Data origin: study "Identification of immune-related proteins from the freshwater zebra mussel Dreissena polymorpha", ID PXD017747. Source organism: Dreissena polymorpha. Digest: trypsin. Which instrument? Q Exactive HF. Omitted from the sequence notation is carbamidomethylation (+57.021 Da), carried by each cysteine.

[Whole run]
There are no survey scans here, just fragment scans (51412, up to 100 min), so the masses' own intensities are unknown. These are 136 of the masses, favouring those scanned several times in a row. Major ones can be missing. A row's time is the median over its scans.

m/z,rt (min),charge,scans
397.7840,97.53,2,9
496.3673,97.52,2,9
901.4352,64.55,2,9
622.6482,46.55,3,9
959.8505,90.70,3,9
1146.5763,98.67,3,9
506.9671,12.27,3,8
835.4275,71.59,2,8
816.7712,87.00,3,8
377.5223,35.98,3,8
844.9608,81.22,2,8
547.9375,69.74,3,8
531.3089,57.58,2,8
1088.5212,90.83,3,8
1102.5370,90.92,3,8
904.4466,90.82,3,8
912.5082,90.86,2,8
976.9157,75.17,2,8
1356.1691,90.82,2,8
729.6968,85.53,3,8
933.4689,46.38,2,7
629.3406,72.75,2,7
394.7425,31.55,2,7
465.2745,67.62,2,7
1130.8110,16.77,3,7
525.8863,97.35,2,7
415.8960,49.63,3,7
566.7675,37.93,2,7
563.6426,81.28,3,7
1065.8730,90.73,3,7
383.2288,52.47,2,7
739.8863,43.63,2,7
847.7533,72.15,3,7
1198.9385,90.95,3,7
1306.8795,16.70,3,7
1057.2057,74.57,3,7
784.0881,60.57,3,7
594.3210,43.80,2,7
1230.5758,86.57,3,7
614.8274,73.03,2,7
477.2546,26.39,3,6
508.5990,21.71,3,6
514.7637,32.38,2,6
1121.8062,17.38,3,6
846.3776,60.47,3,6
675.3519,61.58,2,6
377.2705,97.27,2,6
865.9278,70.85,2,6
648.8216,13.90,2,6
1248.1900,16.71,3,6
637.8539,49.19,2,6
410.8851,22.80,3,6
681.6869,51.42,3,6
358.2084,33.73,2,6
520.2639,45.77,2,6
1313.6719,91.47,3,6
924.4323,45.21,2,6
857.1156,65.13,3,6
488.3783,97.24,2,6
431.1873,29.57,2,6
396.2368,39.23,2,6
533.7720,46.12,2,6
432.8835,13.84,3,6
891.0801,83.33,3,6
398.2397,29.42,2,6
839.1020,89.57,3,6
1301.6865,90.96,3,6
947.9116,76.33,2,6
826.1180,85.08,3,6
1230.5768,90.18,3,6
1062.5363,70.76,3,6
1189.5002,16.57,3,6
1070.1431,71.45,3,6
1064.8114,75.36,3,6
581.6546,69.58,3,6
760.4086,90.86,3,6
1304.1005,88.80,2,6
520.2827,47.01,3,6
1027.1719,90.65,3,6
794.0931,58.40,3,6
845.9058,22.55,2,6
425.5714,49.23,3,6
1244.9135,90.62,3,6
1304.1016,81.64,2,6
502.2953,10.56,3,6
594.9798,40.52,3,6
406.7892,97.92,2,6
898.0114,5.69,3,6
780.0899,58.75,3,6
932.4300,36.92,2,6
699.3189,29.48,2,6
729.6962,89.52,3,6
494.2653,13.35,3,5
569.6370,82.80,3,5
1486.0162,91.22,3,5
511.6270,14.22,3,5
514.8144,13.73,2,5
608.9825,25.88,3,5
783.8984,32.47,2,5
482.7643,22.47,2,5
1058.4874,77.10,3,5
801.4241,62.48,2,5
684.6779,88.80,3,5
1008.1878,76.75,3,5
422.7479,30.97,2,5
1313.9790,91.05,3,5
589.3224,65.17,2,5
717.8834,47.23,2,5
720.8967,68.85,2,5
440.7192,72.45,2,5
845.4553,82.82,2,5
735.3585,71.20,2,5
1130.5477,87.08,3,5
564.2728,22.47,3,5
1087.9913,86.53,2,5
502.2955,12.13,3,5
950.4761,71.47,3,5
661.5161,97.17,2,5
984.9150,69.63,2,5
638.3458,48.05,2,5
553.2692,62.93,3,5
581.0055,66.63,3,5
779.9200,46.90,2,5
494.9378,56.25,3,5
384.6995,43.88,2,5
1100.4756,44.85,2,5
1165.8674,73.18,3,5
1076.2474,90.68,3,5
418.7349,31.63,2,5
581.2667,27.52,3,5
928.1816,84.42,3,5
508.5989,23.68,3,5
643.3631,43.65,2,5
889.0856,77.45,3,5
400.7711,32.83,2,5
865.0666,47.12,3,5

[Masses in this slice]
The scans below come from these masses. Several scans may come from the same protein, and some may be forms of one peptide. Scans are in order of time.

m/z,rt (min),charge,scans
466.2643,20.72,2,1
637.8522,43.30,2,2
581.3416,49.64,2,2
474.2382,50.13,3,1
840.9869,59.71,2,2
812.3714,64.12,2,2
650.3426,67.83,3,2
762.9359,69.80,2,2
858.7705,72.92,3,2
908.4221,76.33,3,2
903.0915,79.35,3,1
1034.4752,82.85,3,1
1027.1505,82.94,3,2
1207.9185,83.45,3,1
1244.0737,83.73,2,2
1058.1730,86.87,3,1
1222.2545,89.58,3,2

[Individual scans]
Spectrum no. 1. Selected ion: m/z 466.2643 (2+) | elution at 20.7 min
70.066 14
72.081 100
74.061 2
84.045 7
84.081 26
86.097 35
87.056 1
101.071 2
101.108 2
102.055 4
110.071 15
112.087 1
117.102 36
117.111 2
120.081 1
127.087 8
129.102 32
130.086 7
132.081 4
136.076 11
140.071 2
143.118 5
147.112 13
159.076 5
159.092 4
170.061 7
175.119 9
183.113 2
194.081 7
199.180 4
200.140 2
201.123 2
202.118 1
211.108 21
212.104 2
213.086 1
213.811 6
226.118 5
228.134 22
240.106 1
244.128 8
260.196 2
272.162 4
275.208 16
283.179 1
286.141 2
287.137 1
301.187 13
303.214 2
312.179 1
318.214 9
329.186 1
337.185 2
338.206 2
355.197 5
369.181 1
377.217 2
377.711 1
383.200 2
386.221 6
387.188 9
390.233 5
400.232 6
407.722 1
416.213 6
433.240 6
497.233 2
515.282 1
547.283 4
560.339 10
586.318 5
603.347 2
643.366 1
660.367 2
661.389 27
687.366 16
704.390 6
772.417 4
Peaks accounted for: 147.112 -> y1; 318.214 -> y2; 433.240 -> y3; 603.347 -> y5; 704.390 -> y6; 228.134 -> b2; 129.102 -> y1-H2O; 130.086 -> y1-NH3; 416.213 -> y3-NH3; 586.318 -> y5-NH3; 687.366 -> y6-NH3; 407.722 -> y7-H2O 2+; 211.108 -> b2-NH3; 200.140 -> a2; 301.187 -> a3; 159.076 -> int TG; 272.162 -> int TGI; 286.141 -> int GID; 287.137 -> int DK[Carbamyl]; 387.188 -> int TGID; 72.081 -> imm V; 74.061 -> imm T; 84.045 -> imm Q-NH3; 84.081 -> imm K-NH3; 86.097 -> imm L/I; 101.071 -> imm Q; 101.108 -> imm K
Top hit: VQTGIDK[Carbamyl]K
Reliability: probable
From: Enolase (DPMN_159151, A0A9D4IQG2)

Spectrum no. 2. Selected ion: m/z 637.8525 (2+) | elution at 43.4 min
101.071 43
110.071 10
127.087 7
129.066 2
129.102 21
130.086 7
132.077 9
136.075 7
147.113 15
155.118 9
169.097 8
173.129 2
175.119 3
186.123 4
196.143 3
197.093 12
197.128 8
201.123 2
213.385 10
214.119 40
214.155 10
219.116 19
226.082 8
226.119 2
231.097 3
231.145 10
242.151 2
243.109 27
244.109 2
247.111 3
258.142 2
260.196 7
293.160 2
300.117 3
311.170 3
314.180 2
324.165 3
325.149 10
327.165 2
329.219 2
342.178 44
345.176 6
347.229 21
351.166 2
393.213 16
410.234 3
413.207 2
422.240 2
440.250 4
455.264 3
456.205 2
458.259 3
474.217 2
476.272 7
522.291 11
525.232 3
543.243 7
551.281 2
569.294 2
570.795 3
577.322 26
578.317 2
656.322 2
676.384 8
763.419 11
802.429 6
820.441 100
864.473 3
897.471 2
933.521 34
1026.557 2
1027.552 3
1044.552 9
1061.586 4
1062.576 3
Peaks accounted for: 147.113 -> y1; 260.196 -> y2; 347.229 -> y3; 476.272 -> y4; 577.322 -> y5; 676.384 -> y6; 763.419 -> y7; 820.441 -> y8; 933.521 -> y9; 1061.586 -> y10; 214.119 -> b2; 342.178 -> b3; 455.264 -> b4; 129.102 -> y1-H2O; 130.086 -> y1-NH3; 329.219 -> y3-H2O; 458.259 -> y4-H2O; 802.429 -> y8-H2O; 1044.552 -> y10-NH3; 522.291 -> y10-H2O 2+; 197.093 -> b2-NH3; 324.165 -> b3-H2O; 325.149 -> b3-NH3; 186.123 -> a2; 314.180 -> a3; 173.129 -> int VT-CO; 201.123 -> int VT; 214.155 -> int QI-CO; 231.097 -> int TE; 242.151 -> int QI; 243.109 -> int NQ; 345.176 -> int GSVT; 101.071 -> imm Q
Top hit: VNQIGSVTESIK
Reliability: confident
From: Enolase (DPMN_159151, A0A9D4IQG2)

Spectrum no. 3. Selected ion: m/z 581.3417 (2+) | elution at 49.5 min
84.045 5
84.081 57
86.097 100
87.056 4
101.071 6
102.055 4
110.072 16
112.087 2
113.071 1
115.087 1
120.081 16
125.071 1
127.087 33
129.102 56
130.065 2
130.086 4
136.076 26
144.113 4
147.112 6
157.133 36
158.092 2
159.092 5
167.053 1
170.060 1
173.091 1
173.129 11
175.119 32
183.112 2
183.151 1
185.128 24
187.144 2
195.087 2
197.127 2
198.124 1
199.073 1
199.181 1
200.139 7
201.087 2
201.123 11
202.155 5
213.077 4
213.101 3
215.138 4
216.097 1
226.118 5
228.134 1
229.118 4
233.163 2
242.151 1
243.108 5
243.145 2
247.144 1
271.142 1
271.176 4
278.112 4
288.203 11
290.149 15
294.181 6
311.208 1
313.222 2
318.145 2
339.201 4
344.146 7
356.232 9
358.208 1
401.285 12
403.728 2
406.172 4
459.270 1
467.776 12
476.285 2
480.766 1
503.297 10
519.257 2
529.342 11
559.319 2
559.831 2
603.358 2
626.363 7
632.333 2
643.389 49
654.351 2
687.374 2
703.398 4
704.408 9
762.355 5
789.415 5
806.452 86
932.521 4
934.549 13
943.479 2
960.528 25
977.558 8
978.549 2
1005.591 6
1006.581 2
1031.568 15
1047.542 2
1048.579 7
Peaks accounted for: no ion series assigned
Top hit: no confident match

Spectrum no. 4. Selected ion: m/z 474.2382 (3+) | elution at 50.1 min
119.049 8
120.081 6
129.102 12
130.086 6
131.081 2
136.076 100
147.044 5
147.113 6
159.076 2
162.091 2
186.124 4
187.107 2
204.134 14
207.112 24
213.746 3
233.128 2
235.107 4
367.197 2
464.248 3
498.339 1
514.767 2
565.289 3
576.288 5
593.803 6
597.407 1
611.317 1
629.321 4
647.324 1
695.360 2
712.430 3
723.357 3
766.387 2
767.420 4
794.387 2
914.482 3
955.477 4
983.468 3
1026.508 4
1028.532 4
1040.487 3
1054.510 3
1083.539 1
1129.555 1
Peaks accounted for: 147.113 -> y1; 204.134 -> y2; 367.197 -> y3; 464.248 -> y4; 611.317 -> y5; 767.420 -> y6; 914.482 -> y7; 1028.532 -> y8; 514.767 -> y8 2+; 565.289 -> y9 2+; 593.803 -> y10 2+; 629.321 -> y11 2+; 235.107 -> b2; 1054.510 -> b9; 129.102 -> y1-H2O; 130.086 -> y1-NH3; 186.124 -> y2-H2O; 187.107 -> y2-NH3; 207.112 -> a2; 1026.508 -> a9; 131.081 -> int GT-CO; 159.076 -> int GT; 120.081 -> imm F; 136.076 -> imm Y
Top hit: YAGTNFRFPYGK
Reliability: confident
From: Enolase (DPMN_159151, A0A9D4IQG2)

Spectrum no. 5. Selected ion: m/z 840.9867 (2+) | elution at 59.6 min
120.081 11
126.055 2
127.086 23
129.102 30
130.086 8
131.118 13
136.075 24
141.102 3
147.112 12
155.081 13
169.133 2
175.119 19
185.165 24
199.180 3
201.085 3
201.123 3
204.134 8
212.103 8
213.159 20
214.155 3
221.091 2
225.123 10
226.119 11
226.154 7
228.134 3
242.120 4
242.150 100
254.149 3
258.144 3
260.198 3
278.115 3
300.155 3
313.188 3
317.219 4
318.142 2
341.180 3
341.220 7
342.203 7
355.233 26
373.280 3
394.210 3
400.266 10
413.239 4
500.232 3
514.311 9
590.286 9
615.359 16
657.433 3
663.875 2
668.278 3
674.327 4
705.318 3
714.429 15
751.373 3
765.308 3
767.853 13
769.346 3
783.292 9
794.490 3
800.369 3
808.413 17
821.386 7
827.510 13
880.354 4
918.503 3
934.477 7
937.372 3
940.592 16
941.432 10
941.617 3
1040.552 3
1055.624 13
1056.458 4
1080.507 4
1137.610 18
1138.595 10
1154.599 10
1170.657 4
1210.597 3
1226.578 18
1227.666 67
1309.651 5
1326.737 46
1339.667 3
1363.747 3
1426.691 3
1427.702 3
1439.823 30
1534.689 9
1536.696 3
Peaks accounted for: 175.119 -> y1; 400.266 -> y3; 514.311 -> y4; 615.359 -> y5; 714.429 -> y6; 827.510 -> y7; 940.592 -> y8; 1055.624 -> y9; 1170.657 -> y10; 1227.666 -> y11; 1326.737 -> y12; 663.875 -> y12 2+; 1439.823 -> y13; 242.150 -> b2; 355.233 -> b3; 225.123 -> b2-NH3; 214.155 -> a2; 185.165 -> int IV-CO; 201.123 -> int VT; 212.103 -> int NP; 213.159 -> int IV; 226.154 -> int PK; 341.220 -> int QIV; 342.203 -> int DLL
Top hit: IQIVGDDLLVTNPKR
Reliability: confident
From: Enolase (DPMN_159151, A0A9D4IQG2)

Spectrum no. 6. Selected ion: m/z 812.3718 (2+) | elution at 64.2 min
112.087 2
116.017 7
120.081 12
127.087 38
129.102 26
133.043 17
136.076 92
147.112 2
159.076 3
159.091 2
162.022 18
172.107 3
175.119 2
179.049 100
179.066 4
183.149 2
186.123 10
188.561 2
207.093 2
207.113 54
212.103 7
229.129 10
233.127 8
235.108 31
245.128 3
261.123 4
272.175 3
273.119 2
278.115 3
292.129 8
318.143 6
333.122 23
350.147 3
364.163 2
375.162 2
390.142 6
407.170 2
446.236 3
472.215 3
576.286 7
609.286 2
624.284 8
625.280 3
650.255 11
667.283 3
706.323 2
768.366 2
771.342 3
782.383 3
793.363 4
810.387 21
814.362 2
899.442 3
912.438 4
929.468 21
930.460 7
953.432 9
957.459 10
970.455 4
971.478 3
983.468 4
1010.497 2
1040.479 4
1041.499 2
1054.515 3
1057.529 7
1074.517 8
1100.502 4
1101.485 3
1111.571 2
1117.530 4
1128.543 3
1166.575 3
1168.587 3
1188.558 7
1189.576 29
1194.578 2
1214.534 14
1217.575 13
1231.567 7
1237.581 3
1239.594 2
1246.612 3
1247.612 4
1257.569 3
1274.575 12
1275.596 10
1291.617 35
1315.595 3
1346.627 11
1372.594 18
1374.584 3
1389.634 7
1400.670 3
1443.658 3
Against scan 4, this peptide measures about 203.04 Da heavier. The peaks in common include that scan's b2 and b9. Moved by the same mass: that scan's y1 to 350.147 (y2 here), y2 to 407.170 (y3 here), y4 to 667.283 (y5 here), y5 to 814.362 (y6 here), y6 to 970.455 (y7 here).
Peaks accounted for: 179.049 -> y1; 350.147 -> y2; 407.170 -> y3; 667.283 -> y5; 814.362 -> y6; 970.455 -> y7; 1117.530 -> y8; 1231.567 -> y9; 1389.634 -> y11; 235.108 -> b2; 292.129 -> b3; 810.387 -> b7; 957.459 -> b8; 1054.515 -> b9; 1217.575 -> b10; 609.286 -> b10 2+; 333.122 -> y2-NH3; 390.142 -> y3-NH3; 650.255 -> y5-NH3; 953.432 -> y7-NH3; 1100.502 -> y8-NH3; 1214.534 -> y9-NH3; 1315.595 -> y10-NH3; 1372.594 -> y11-NH3; 1443.658 -> y12-NH3; 375.162 -> b4-H2O; 793.363 -> b7-NH3; 1257.569 -> b11-NH3; 207.113 -> a2; 929.468 -> a8; 1189.576 -> a10; 159.076 -> int GT; 229.129 -> int GK[Carbamyl]; 233.127 -> int PY-CO; 245.128 -> int FP; 261.123 -> int PY; 273.119 -> int GTN; 318.143 -> int PYG; 112.087 -> imm R-NH3; 120.081 -> imm F; 133.043 -> imm C(cam); 136.076 -> imm Y
Top hit: YAGTNFRFPYGK[Carbamyl]C
Reliability: probable
From: Enolase (DPMN_159151, A0A9D4IQG2)

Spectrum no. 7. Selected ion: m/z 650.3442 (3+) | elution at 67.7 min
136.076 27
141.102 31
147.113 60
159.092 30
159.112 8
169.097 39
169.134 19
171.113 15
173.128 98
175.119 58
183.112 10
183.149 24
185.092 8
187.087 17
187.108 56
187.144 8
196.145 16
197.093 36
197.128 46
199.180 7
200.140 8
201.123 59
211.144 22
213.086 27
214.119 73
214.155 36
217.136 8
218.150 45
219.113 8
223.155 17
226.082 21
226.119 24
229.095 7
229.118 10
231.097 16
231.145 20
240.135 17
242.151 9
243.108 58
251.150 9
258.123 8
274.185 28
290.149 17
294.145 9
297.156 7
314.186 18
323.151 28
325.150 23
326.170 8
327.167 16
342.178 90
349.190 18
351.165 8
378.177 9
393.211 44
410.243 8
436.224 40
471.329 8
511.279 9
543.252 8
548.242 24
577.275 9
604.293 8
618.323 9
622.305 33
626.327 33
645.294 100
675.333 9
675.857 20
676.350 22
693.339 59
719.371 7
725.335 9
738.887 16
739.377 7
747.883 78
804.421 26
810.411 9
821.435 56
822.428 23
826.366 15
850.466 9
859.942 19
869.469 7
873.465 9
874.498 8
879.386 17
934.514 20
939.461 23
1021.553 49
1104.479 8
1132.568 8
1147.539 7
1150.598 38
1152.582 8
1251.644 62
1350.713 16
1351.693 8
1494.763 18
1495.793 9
Compared with scan 2, this peptide measures about 674.32 Da heavier. Recurring here: that scan's b2, b3 and y1. Shifted by that mass: that scan's y2 to 934.514 (y8 here), y3 to 1021.553 (y9 here), y4 to 1150.598 (y10 here), y5 to 1251.644 (y11 here), y6 to 1350.713 (y12 here).
Peaks accounted for: 147.113 -> y1; 218.150 -> y2; 349.190 -> y3; 436.224 -> y4; 622.305 -> y5; 693.339 -> y6; 821.435 -> y7; 934.514 -> y8; 1021.553 -> y9; 511.279 -> y9 2+; 1150.598 -> y10; 1251.644 -> y11; 626.327 -> y11 2+; 1350.713 -> y12; 675.857 -> y12 2+; 719.371 -> y13 2+; 1494.763 -> y14; 747.883 -> y14 2+; 804.421 -> y15 2+; 214.119 -> b2; 342.178 -> b3; 200.140 -> y2-H2O; 201.123 -> y2-NH3; 604.293 -> y5-H2O; 675.333 -> y6-H2O; 1132.568 -> y10-H2O; 738.887 -> y14-H2O 2+; 739.377 -> y14-NH3 2+; 859.942 -> y16-NH3 2+; 197.093 -> b2-NH3; 325.150 -> b3-NH3; 1495.793 -> b14-H2O; 314.186 -> a3; 159.112 -> int SV-CO; 169.097 -> int SV-H2O; 171.113 -> int IG; 187.108 -> int SV; 213.086 -> int TE-H2O; 214.155 -> int QI-CO; 231.097 -> int TE; 242.151 -> int QI; 243.108 -> int NQ; 258.123 -> int AW; 159.092 -> imm W
Top hit: VNQIGSVTESIKAWSMAK
Reliability: confident
From: Enolase (DPMN_159151, A0A9D4IQG2)

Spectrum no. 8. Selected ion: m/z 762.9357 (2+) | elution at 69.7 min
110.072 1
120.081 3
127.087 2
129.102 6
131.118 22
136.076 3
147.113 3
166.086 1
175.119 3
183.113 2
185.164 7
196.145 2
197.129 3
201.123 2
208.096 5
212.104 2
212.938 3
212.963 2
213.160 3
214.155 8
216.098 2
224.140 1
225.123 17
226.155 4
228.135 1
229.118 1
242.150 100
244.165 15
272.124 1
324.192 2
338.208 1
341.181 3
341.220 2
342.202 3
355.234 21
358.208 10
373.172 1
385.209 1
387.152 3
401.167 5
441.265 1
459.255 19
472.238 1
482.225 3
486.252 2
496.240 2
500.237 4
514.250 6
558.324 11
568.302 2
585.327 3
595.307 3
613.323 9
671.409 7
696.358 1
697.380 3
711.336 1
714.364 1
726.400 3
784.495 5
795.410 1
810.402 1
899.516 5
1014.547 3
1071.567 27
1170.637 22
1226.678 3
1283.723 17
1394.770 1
Compared with scan 5, this peptide measures about 156.10 Da lighter. Recurring here: that scan's b2 and b3. Shifted by that mass: scan 5's y3 to 244.165 (y2 here), y4 to 358.208 (y3 here), y5 to 459.255 (y4 here), y6 to 558.324 (y5 here), y7 to 671.409 (y6 here).
Peaks accounted for: 147.113 -> y1; 244.165 -> y2; 358.208 -> y3; 459.255 -> y4; 558.324 -> y5; 671.409 -> y6; 784.495 -> y7; 899.516 -> y8; 1014.547 -> y9; 1071.567 -> y10; 1170.637 -> y11; 1283.723 -> y12; 242.150 -> b2; 355.234 -> b3; 129.102 -> y1-H2O; 226.155 -> y2-H2O; 341.181 -> y3-NH3; 224.140 -> b2-H2O; 225.123 -> b2-NH3; 338.208 -> b3-NH3; 214.155 -> a2; 183.113 -> int VT-H2O; 185.164 -> int IV-CO; 201.123 -> int VT; 212.104 -> int NP; 213.160 -> int IV; 216.098 -> int TN; 229.118 -> int DL; 272.124 -> int VGD; 341.220 -> int QIV; 342.202 -> int DLL; 385.209 -> int IVGD; 387.152 -> int VGDD; 401.167 -> int GDDL
Top hit: IQIVGDDLLVTNPK
Reliability: confident
From: Enolase (DPMN_159151, A0A9D4IQG2)

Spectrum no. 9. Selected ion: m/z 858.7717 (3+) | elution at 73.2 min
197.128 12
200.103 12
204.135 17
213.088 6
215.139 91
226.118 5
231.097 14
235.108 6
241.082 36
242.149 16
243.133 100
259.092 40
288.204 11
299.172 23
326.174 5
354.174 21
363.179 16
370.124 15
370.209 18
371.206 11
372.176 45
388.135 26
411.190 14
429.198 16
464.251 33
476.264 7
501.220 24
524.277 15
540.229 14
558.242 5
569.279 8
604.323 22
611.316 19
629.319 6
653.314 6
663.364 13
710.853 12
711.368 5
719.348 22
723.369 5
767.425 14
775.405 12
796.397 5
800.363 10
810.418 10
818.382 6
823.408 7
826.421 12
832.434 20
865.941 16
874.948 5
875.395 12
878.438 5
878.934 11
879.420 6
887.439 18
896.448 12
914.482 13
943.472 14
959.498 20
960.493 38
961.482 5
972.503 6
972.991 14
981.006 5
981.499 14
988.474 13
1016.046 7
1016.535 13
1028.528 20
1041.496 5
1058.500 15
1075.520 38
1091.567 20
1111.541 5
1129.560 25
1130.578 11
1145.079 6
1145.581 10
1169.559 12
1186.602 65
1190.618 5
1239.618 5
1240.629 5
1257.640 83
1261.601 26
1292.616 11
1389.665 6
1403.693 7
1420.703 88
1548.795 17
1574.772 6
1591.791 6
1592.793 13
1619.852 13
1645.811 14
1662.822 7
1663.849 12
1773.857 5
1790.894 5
Compared with scan 4, the neutral mass is about 1153.60 Da heavier. The peaks in common include scan 4's y2, y4, y5, y6, y7, y8 and y11 2+.
Peaks accounted for: 204.135 -> y2; 464.251 -> y4; 611.316 -> y5; 767.425 -> y6; 914.482 -> y7; 1028.528 -> y8; 1129.560 -> y9; 1186.602 -> y10; 1257.640 -> y11; 629.319 -> y11 2+; 1420.703 -> y12; 710.853 -> y12 2+; 1591.791 -> y13; 796.397 -> y13 2+; 1662.822 -> y14; 1790.894 -> y15; 981.006 -> y17 2+; 243.133 -> b2; 372.176 -> b3; 501.220 -> b4; 723.369 -> b13 2+; 1169.559 -> y10-NH3; 1239.618 -> y11-H2O; 1240.629 -> y11-NH3; 1403.693 -> y12-NH3; 1574.772 -> y13-NH3; 1645.811 -> y14-NH3; 823.408 -> y14-NH3 2+; 1773.857 -> y15-NH3; 887.439 -> y15-NH3 2+; 943.472 -> y16-H2O 2+; 972.503 -> y17-NH3 2+; 653.314 -> b6-H2O; 215.139 -> a2; 200.103 -> int QA; 231.097 -> int EE-CO; 235.108 -> int YA; 241.082 -> int EE-H2O; 242.149 -> int IQ; 259.092 -> int EE; 299.172 -> int GIQ; 370.124 -> int EEE-H2O; 370.209 -> int GIQA; 371.206 -> int QAK[Carbamyl]; 388.135 -> int EEE; 429.198 -> int EELG
Top hit: IEEELGIQAK[Carbamyl]YAGTNFRFPYGK
Reliability: probable
From: Enolase (DPMN_159151, A0A9D4IQG2)

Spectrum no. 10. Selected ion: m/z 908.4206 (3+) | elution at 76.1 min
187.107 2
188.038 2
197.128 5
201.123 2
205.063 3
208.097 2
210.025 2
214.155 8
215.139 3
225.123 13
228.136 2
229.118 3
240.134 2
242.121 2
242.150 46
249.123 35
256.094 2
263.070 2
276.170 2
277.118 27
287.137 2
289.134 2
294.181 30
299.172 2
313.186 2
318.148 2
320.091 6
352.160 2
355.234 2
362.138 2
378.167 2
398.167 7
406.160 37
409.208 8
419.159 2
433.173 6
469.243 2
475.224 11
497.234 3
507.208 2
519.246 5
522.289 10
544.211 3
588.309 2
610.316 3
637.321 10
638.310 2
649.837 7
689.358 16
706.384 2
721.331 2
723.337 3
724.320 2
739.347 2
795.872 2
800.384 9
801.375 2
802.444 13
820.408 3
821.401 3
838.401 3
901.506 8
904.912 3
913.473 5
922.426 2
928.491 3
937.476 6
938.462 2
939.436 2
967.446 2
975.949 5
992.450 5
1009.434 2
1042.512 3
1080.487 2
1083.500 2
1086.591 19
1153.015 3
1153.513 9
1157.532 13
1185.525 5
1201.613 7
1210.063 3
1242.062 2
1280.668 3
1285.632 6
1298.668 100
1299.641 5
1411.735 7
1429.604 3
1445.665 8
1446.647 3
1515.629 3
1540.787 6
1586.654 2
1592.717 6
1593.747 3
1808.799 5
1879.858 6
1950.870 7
Peaks accounted for: 294.181 -> y2; 409.208 -> y3; 522.289 -> y4; 637.321 -> y5; 800.384 -> y6; 913.473 -> y7; 1042.512 -> y8; 1157.532 -> y9; 1285.632 -> y10; 1445.665 -> y11; 723.337 -> y11 2+; 1592.717 -> y12; 1808.799 -> y14; 904.912 -> y14 2+; 1879.858 -> y15; 1950.870 -> y16; 975.949 -> y16 2+; 242.150 -> b2; 355.234 -> b3; 276.170 -> y2-H2O; 967.446 -> y16-NH3 2+; 225.123 -> b2-NH3; 610.316 -> b6-CH4SO; 214.155 -> a2; 299.172 -> int QIG; 318.148 -> int IGM[Oxidation]; 320.091 -> int GM[Oxidation]D; 362.138 -> int M[Oxidation]DV; 419.159 -> int GM[Oxidation]DV; 433.173 -> int IGM[Oxidation]D; 507.208 -> int YDLD
Top hit: IQIGM[Oxidation]DVAASEFCKDELYDLDFK
Reliability: confident
From: Enolase (DPMN_159151, A0A9D4IQG2)

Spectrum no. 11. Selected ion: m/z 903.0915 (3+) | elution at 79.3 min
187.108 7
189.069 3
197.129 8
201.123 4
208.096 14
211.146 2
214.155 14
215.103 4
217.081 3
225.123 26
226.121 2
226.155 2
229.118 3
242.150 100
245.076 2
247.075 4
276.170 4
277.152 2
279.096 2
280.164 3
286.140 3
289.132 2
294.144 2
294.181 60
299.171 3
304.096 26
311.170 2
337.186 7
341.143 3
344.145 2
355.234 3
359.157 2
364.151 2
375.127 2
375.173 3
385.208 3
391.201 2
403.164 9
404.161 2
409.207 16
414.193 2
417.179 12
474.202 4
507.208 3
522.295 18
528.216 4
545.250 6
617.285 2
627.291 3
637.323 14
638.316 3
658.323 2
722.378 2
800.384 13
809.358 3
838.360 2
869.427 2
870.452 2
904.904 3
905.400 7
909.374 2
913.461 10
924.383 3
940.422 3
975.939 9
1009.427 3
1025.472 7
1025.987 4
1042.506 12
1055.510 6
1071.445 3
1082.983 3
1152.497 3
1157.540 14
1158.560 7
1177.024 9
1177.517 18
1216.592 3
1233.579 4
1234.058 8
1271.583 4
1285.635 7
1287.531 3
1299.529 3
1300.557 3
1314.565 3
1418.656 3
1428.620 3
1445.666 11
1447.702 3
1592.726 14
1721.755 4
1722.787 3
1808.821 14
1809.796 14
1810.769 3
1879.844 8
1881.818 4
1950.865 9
Compared with scan 10, this peptide measures about 15.99 Da lighter. The peaks in common include scan 10's y10, y11, y12, y14, y14 2+, y15, y16 and y16 2+.
Peaks accounted for: 294.181 -> y2; 409.207 -> y3; 522.295 -> y4; 637.323 -> y5; 800.384 -> y6; 913.461 -> y7; 1042.506 -> y8; 1157.540 -> y9; 1285.635 -> y10; 1445.666 -> y11; 1592.726 -> y12; 1721.755 -> y13; 1808.821 -> y14; 904.904 -> y14 2+; 1879.844 -> y15; 940.422 -> y15 2+; 1950.865 -> y16; 975.939 -> y16 2+; 1025.472 -> y17 2+; 1082.983 -> y18 2+; 1177.024 -> y20 2+; 1233.579 -> y21 2+; 242.150 -> b2; 355.234 -> b3; 658.323 -> b6; 276.170 -> y2-H2O; 277.152 -> y2-NH3; 391.201 -> y3-H2O; 1428.620 -> y11-NH3; 225.123 -> b2-NH3; 214.155 -> a2; 187.108 -> int DV-CO; 189.069 -> int GM; 201.123 -> int DL-CO; 215.103 -> int DV; 217.081 -> int SE; 229.118 -> int DL; 245.076 -> int DE; 247.075 -> int MD; 279.096 -> int YD; 286.140 -> int DVA; 289.132 -> int CK; 299.171 -> int QIG; 304.096 -> int GMD; 344.145 -> int DLD; 359.157 -> int AASE; 364.151 -> int SEF; 403.164 -> int GMDV; 404.161 -> int CKD; 417.179 -> int IGMD; 507.208 -> int YDLD; 1177.517 -> y20 2+ isotope
Top hit: IQIGMDVAASEFCKDELYDLDFK
Reliability: confident
From: Enolase (DPMN_159151, A0A9D4IQG2)

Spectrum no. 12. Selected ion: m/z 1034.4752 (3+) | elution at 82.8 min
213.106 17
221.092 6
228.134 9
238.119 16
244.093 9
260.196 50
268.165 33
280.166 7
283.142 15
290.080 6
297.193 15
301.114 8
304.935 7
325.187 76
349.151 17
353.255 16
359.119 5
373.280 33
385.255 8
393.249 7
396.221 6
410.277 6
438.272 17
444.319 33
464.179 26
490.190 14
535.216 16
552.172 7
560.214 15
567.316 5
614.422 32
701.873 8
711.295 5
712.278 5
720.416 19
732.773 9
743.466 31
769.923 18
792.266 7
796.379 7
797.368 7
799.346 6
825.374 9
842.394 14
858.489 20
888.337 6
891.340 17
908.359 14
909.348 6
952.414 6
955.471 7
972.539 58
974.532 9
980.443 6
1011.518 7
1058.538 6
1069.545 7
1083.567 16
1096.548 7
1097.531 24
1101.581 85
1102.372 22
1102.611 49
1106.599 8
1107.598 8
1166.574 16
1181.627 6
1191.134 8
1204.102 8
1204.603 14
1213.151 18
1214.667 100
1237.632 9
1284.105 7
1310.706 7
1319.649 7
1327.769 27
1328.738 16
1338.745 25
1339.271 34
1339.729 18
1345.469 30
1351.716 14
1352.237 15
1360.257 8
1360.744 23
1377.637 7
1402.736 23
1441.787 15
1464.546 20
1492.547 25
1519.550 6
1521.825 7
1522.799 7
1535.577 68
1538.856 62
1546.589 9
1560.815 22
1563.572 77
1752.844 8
Peaks accounted for: 260.196 -> y2; 373.280 -> y3; 444.319 -> y4; 614.422 -> y6; 743.466 -> y7; 858.489 -> y8; 972.539 -> y9; 1101.581 -> y10; 1214.667 -> y11; 1327.769 -> y12; 1441.787 -> y13; 1538.856 -> y14; 769.923 -> y14 2+; 1011.518 -> y19 2+; 1097.531 -> y21 2+; 1204.102 -> y23 2+; 1284.105 -> y24 2+; 1319.649 -> y25 2+; 221.092 -> b2; 349.151 -> b3; 464.179 -> b4; 535.216 -> b5; 908.359 -> b8; 1345.469 -> b13; 1492.547 -> b14; 1563.572 -> b15; 1083.567 -> y10-H2O; 1310.706 -> y12-NH3; 1521.825 -> y14-NH3; 792.266 -> b7-NH3; 891.340 -> b8-NH3; 1464.546 -> a14; 1535.577 -> a15; 228.134 -> int NI; 244.093 -> int QD; 283.142 -> int APN; 301.114 -> int GQD; 325.187 -> int PNI; 359.119 -> int END; 396.221 -> int APNI; 438.272 -> int PNIL; 567.316 -> int PNILE; 1204.603 -> y23 2+ isotope
Top hit: YGQDACNVGDEGGFAPNILENDEGLALLK with a sodium ion in place of a proton (+21.982 Da); the site is not settled
Reliability: probable
From: Enolase (DPMN_159151, A0A9D4IQG2)

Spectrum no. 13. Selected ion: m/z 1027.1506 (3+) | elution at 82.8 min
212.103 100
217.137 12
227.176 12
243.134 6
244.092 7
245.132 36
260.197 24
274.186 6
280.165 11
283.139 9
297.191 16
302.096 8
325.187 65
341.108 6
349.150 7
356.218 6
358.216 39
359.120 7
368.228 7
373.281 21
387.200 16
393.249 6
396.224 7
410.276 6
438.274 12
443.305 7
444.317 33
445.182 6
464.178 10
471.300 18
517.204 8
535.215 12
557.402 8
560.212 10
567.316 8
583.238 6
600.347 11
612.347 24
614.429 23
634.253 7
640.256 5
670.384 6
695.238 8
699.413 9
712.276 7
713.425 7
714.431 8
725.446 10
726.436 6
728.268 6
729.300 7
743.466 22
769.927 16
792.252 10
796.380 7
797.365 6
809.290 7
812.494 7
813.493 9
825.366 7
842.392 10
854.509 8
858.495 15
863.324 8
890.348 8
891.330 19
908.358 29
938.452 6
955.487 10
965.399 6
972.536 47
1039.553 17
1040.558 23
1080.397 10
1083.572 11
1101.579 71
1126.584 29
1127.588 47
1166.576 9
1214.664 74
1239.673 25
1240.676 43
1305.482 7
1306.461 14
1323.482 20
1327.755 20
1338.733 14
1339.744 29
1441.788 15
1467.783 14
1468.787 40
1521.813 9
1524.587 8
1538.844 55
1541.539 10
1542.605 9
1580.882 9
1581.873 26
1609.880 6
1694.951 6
Relative to scan 12, the neutral mass is about 21.97 Da lighter. The peaks in common include scan 12's y8, y9, y10, y11, y12, y13, y14 and y14 2+. Moved by the same mass: scan 12's b13 to 1323.482.
Peaks accounted for: 260.197 -> y2; 373.281 -> y3; 444.317 -> y4; 557.402 -> y5; 614.429 -> y6; 743.466 -> y7; 858.495 -> y8; 972.536 -> y9; 1101.579 -> y10; 1214.664 -> y11; 1327.755 -> y12; 1441.788 -> y13; 1538.844 -> y14; 769.927 -> y14 2+; 1609.880 -> y15; 349.150 -> b3; 464.178 -> b4; 535.215 -> b5; 809.290 -> b7; 908.358 -> b8; 1080.397 -> b10; 1323.482 -> b13; 726.436 -> y7-NH3; 1083.572 -> y10-H2O; 1521.813 -> y14-NH3; 517.204 -> b5-H2O; 890.348 -> b8-H2O; 891.330 -> b8-NH3; 1305.482 -> b13-H2O; 1306.461 -> b13-NH3; 212.103 -> int PN; 227.176 -> int IL; 243.134 -> int LE; 244.092 -> int QD; 283.139 -> int APN; 302.096 -> int GDE; 325.187 -> int PNI; 341.108 -> int END-H2O; 356.218 -> int ILE; 359.120 -> int END; 396.224 -> int APNI; 438.274 -> int PNIL; 567.316 -> int PNILE
Top hit: YGQDACNVGDEGGFAPNILENDEGLALLK
Reliability: confident
From: Enolase (DPMN_159151, A0A9D4IQG2)
Likely co-fragmented peptide: LMLLLEVISGEQLPKPDR (2+), giving 245.132 -> b2; 358.216 -> b3; 387.200 -> y3; 471.300 -> b4; 612.347 -> y5; 713.425 -> b6; 812.494 -> b7; 1039.553 -> y9; 1126.584 -> y10; 1239.673 -> y11; 1338.733 -> y12; 1467.783 -> y13

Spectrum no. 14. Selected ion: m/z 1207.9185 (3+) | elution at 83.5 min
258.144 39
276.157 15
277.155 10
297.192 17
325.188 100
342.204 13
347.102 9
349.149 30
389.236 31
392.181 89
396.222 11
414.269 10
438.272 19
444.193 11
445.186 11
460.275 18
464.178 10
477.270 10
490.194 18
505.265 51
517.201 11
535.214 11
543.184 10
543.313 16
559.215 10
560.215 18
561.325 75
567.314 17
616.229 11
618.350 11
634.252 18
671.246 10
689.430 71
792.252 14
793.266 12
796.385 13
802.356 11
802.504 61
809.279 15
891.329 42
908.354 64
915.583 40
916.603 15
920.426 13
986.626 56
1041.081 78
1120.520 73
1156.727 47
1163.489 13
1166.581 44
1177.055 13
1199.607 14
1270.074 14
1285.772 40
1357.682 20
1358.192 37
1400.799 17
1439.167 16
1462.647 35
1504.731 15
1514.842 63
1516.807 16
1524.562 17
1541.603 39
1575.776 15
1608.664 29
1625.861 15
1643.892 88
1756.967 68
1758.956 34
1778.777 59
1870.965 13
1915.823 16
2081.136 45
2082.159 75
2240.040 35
Compared with scan 13, this peptide measures about 542.30 Da heavier. Shared peaks include that scan's b3, b4, b5, b7 and b8. Shifted by that mass: that scan's y2 to 802.504 (y7 here), y3 to 915.583 (y8 here), y4 to 986.626 (y9 here), y6 to 1156.727 (y11 here), y7 to 1285.772 (y12 here).
Peaks accounted for: 276.157 -> y2; 389.236 -> y3; 460.275 -> y4; 561.325 -> y5; 689.430 -> y6; 802.504 -> y7; 915.583 -> y8; 986.626 -> y9; 1156.727 -> y11; 1285.772 -> y12; 1400.799 -> y13; 1514.842 -> y14; 1643.892 -> y15; 1756.967 -> y16; 2081.136 -> y19; 1041.081 -> y19 2+; 1357.682 -> y26 2+; 349.149 -> b3; 464.178 -> b4; 535.214 -> b5; 809.279 -> b7; 908.354 -> b8; 1541.603 -> b15; 258.144 -> y2-H2O; 543.313 -> y5-H2O; 1625.861 -> y15-H2O; 517.201 -> b5-H2O; 792.252 -> b7-NH3; 891.329 -> b8-NH3; 1524.562 -> b15-NH3; 325.188 -> int PNI; 347.102 -> int DAC; 396.222 -> int APNI; 414.269 -> int LKTA; 438.272 -> int PNIL; 445.186 -> int ACNV; 567.314 -> int PNILE; 1358.192 -> y26 2+ isotope
Top hit: YGQDACNVGDEGGFAPNILENDEGLALLKTAIEK
Reliability: confident
From: Enolase (DPMN_159151, A0A9D4IQG2)

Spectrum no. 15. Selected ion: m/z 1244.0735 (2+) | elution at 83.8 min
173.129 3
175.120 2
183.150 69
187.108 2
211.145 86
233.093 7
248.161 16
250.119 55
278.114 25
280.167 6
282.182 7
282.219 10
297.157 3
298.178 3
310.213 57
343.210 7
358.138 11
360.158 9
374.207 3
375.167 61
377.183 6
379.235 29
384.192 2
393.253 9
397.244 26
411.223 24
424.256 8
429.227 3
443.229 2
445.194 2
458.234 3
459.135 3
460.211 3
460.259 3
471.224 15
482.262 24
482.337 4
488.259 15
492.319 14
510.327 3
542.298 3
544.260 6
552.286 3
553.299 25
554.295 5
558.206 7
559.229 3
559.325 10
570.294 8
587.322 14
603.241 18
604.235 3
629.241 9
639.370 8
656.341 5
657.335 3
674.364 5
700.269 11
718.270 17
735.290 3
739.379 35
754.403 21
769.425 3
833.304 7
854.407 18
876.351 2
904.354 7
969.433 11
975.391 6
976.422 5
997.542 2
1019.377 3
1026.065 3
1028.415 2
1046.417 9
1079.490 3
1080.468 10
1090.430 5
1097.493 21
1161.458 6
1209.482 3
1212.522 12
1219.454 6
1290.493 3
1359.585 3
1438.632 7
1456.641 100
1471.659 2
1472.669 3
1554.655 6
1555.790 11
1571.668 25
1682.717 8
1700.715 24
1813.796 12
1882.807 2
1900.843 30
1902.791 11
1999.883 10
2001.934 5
Peaks accounted for: 248.161 -> y2; 411.223 -> y3; 482.262 -> y4; 553.299 -> y5; 739.379 -> y6; 854.407 -> y7; 969.433 -> y8; 1097.493 -> y9; 1212.522 -> y10; 1359.585 -> y11; 1456.641 -> y12; 1571.668 -> y13; 1700.715 -> y14; 1813.796 -> y15; 1900.843 -> y16; 1999.883 -> y17; 278.114 -> b2; 375.167 -> b3; 587.322 -> b5; 1079.490 -> y9-H2O; 1080.468 -> y9-NH3; 1438.632 -> y12-H2O; 1554.655 -> y13-NH3; 1882.807 -> y16-H2O; 358.138 -> b3-NH3; 471.224 -> b4-NH3; 570.294 -> b5-NH3; 656.341 -> b6-H2O; 769.425 -> b7-H2O; 250.119 -> a2; 559.325 -> a5; 183.150 -> int PI-CO; 187.108 -> int VS; 211.145 -> int PI; 310.213 -> int PIV; 360.158 -> int DPF; 374.207 -> int YPI; 397.244 -> int PIVS; 445.194 -> int SIED; 510.327 -> int PIVSI; 603.241 -> int PFDQD; 639.370 -> int PIVSIE; 718.270 -> int PFDQDD
Top hit: NYPIVSIEDPFDQDDWAAYTK
Reliability: confident
From: Enolase (DPMN_159151, A0A9D4IQG2)

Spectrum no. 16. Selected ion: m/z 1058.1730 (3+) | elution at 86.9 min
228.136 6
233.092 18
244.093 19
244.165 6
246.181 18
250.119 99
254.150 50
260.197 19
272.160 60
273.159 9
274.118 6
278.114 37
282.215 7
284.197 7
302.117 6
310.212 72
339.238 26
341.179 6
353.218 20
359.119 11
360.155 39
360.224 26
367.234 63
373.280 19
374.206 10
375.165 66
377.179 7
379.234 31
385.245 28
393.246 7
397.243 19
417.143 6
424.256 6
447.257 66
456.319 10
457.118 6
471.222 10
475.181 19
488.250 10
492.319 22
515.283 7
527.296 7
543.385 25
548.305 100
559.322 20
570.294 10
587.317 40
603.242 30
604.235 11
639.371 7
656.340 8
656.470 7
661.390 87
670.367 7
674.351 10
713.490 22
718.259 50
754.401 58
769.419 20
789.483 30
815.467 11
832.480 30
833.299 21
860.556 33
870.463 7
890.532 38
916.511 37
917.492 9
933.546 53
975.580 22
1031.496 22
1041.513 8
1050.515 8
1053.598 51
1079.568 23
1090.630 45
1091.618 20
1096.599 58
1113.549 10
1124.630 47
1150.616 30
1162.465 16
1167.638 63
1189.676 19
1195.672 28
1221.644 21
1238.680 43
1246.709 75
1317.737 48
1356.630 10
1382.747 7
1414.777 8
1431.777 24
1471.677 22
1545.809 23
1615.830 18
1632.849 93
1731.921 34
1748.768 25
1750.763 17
Against scan 15, this peptide measures about 685.36 Da heavier. Recurring here: that scan's b2, b3 and b5. Shifted by that mass: scan 15's y2 to 933.546 (y8 here), y3 to 1096.599 (y9 here), y4 to 1167.638 (y10 here), y5 to 1238.680 (y11 here).
Peaks accounted for: 246.181 -> y2; 360.224 -> y3; 447.257 -> y4; 548.305 -> y5; 661.390 -> y6; 832.480 -> y7; 933.546 -> y8; 1096.599 -> y9; 1167.638 -> y10; 1238.680 -> y11; 278.114 -> b2; 375.165 -> b3; 488.250 -> b4; 587.317 -> b5; 674.351 -> b6; 1031.496 -> b9; 1748.768 -> b15; 815.467 -> y7-NH3; 916.511 -> y8-NH3; 1079.568 -> y9-NH3; 1150.616 -> y10-NH3; 1221.644 -> y11-NH3; 471.222 -> b4-NH3; 570.294 -> b5-NH3; 656.340 -> b6-H2O; 769.419 -> b7-H2O; 250.119 -> a2; 559.322 -> a5; 310.212 -> int PIV; 359.119 -> int DQD; 360.155 -> int DPF; 374.206 -> int YPI; 397.243 -> int PIVS; 417.143 -> int DDW; 475.181 -> int DPFD; 603.242 -> int PFDQD; 639.371 -> int PIVSIE
Top hit: NYPIVSIEDPFDQDDWAAYTK[Carbamyl]LTSNVK
Reliability: probable
From: Enolase (DPMN_159151, A0A9D4IQG2)

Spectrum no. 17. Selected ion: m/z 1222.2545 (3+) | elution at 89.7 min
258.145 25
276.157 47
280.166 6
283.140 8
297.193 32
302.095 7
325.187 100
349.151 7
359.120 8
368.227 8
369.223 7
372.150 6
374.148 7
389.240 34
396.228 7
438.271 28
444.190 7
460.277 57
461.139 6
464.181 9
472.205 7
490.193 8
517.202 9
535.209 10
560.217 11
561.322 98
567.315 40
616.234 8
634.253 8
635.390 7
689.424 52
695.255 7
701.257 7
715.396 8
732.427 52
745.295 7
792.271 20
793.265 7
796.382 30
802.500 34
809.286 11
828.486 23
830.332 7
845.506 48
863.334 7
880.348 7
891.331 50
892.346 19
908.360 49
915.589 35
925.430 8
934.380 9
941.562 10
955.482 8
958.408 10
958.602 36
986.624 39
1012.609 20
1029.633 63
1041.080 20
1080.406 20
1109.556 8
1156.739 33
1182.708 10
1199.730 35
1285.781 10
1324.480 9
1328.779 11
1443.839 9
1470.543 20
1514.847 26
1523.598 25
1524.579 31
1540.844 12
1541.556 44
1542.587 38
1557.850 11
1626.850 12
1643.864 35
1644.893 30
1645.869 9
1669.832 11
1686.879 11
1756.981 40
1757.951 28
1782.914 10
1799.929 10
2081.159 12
Peaks accounted for: no ion series assigned
Top hit: unassigned

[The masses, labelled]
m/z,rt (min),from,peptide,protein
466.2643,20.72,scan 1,VQTGIDK[Carbamyl]K,Enolase (A0A9D4IQG2)
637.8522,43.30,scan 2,VNQIGSVTESIK,Enolase (A0A9D4IQG2)
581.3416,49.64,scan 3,unassigned,-
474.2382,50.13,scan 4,YAGTNFRFPYGK,Enolase (A0A9D4IQG2)
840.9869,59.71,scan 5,IQIVGDDLLVTNPKR,Enolase (A0A9D4IQG2)
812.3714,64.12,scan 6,YAGTNFRFPYGK[Carbamyl]C,Enolase (A0A9D4IQG2)
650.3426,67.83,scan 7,VNQIGSVTESIKAWSMAK,Enolase (A0A9D4IQG2)
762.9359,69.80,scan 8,IQIVGDDLLVTNPK,Enolase (A0A9D4IQG2)
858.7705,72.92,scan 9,IEEELGIQAK[Carbamyl]YAGTNFRFPYGK,Enolase (A0A9D4IQG2)
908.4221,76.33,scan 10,IQIGM[Oxidation]DVAASEFCKDELYDLDFK,Enolase (A0A9D4IQG2)
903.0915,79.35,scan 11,IQIGMDVAASEFCKDELYDLDFK,Enolase (A0A9D4IQG2)
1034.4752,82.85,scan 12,YGQDACNVGDEGGFAPNILENDEGLALLK + a sodium ion in place of a proton (+21.982 Da) (site open),Enolase (A0A9D4IQG2)
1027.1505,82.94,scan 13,YGQDACNVGDEGGFAPNILENDEGLALLK,Enolase (A0A9D4IQG2)
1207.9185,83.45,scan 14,YGQDACNVGDEGGFAPNILENDEGLALLKTAIEK,Enolase (A0A9D4IQG2)
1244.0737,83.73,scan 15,NYPIVSIEDPFDQDDWAAYTK,Enolase (A0A9D4IQG2)
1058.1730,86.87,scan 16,NYPIVSIEDPFDQDDWAAYTK[Carbamyl]LTSNVK,Enolase (A0A9D4IQG2)
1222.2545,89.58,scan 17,unassigned,-

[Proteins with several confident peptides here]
- Scans 1, 2, 4, 5, 6, 7, 8, 9, 10, 11, 12, 13, 14, 15 and 16: 13 peptides of Enolase (DPMN_159151, A0A9D4IQG2). These scans cover residues 200-233, 240-262, 287-336, 345-362 and 414-436 of its 436 residues.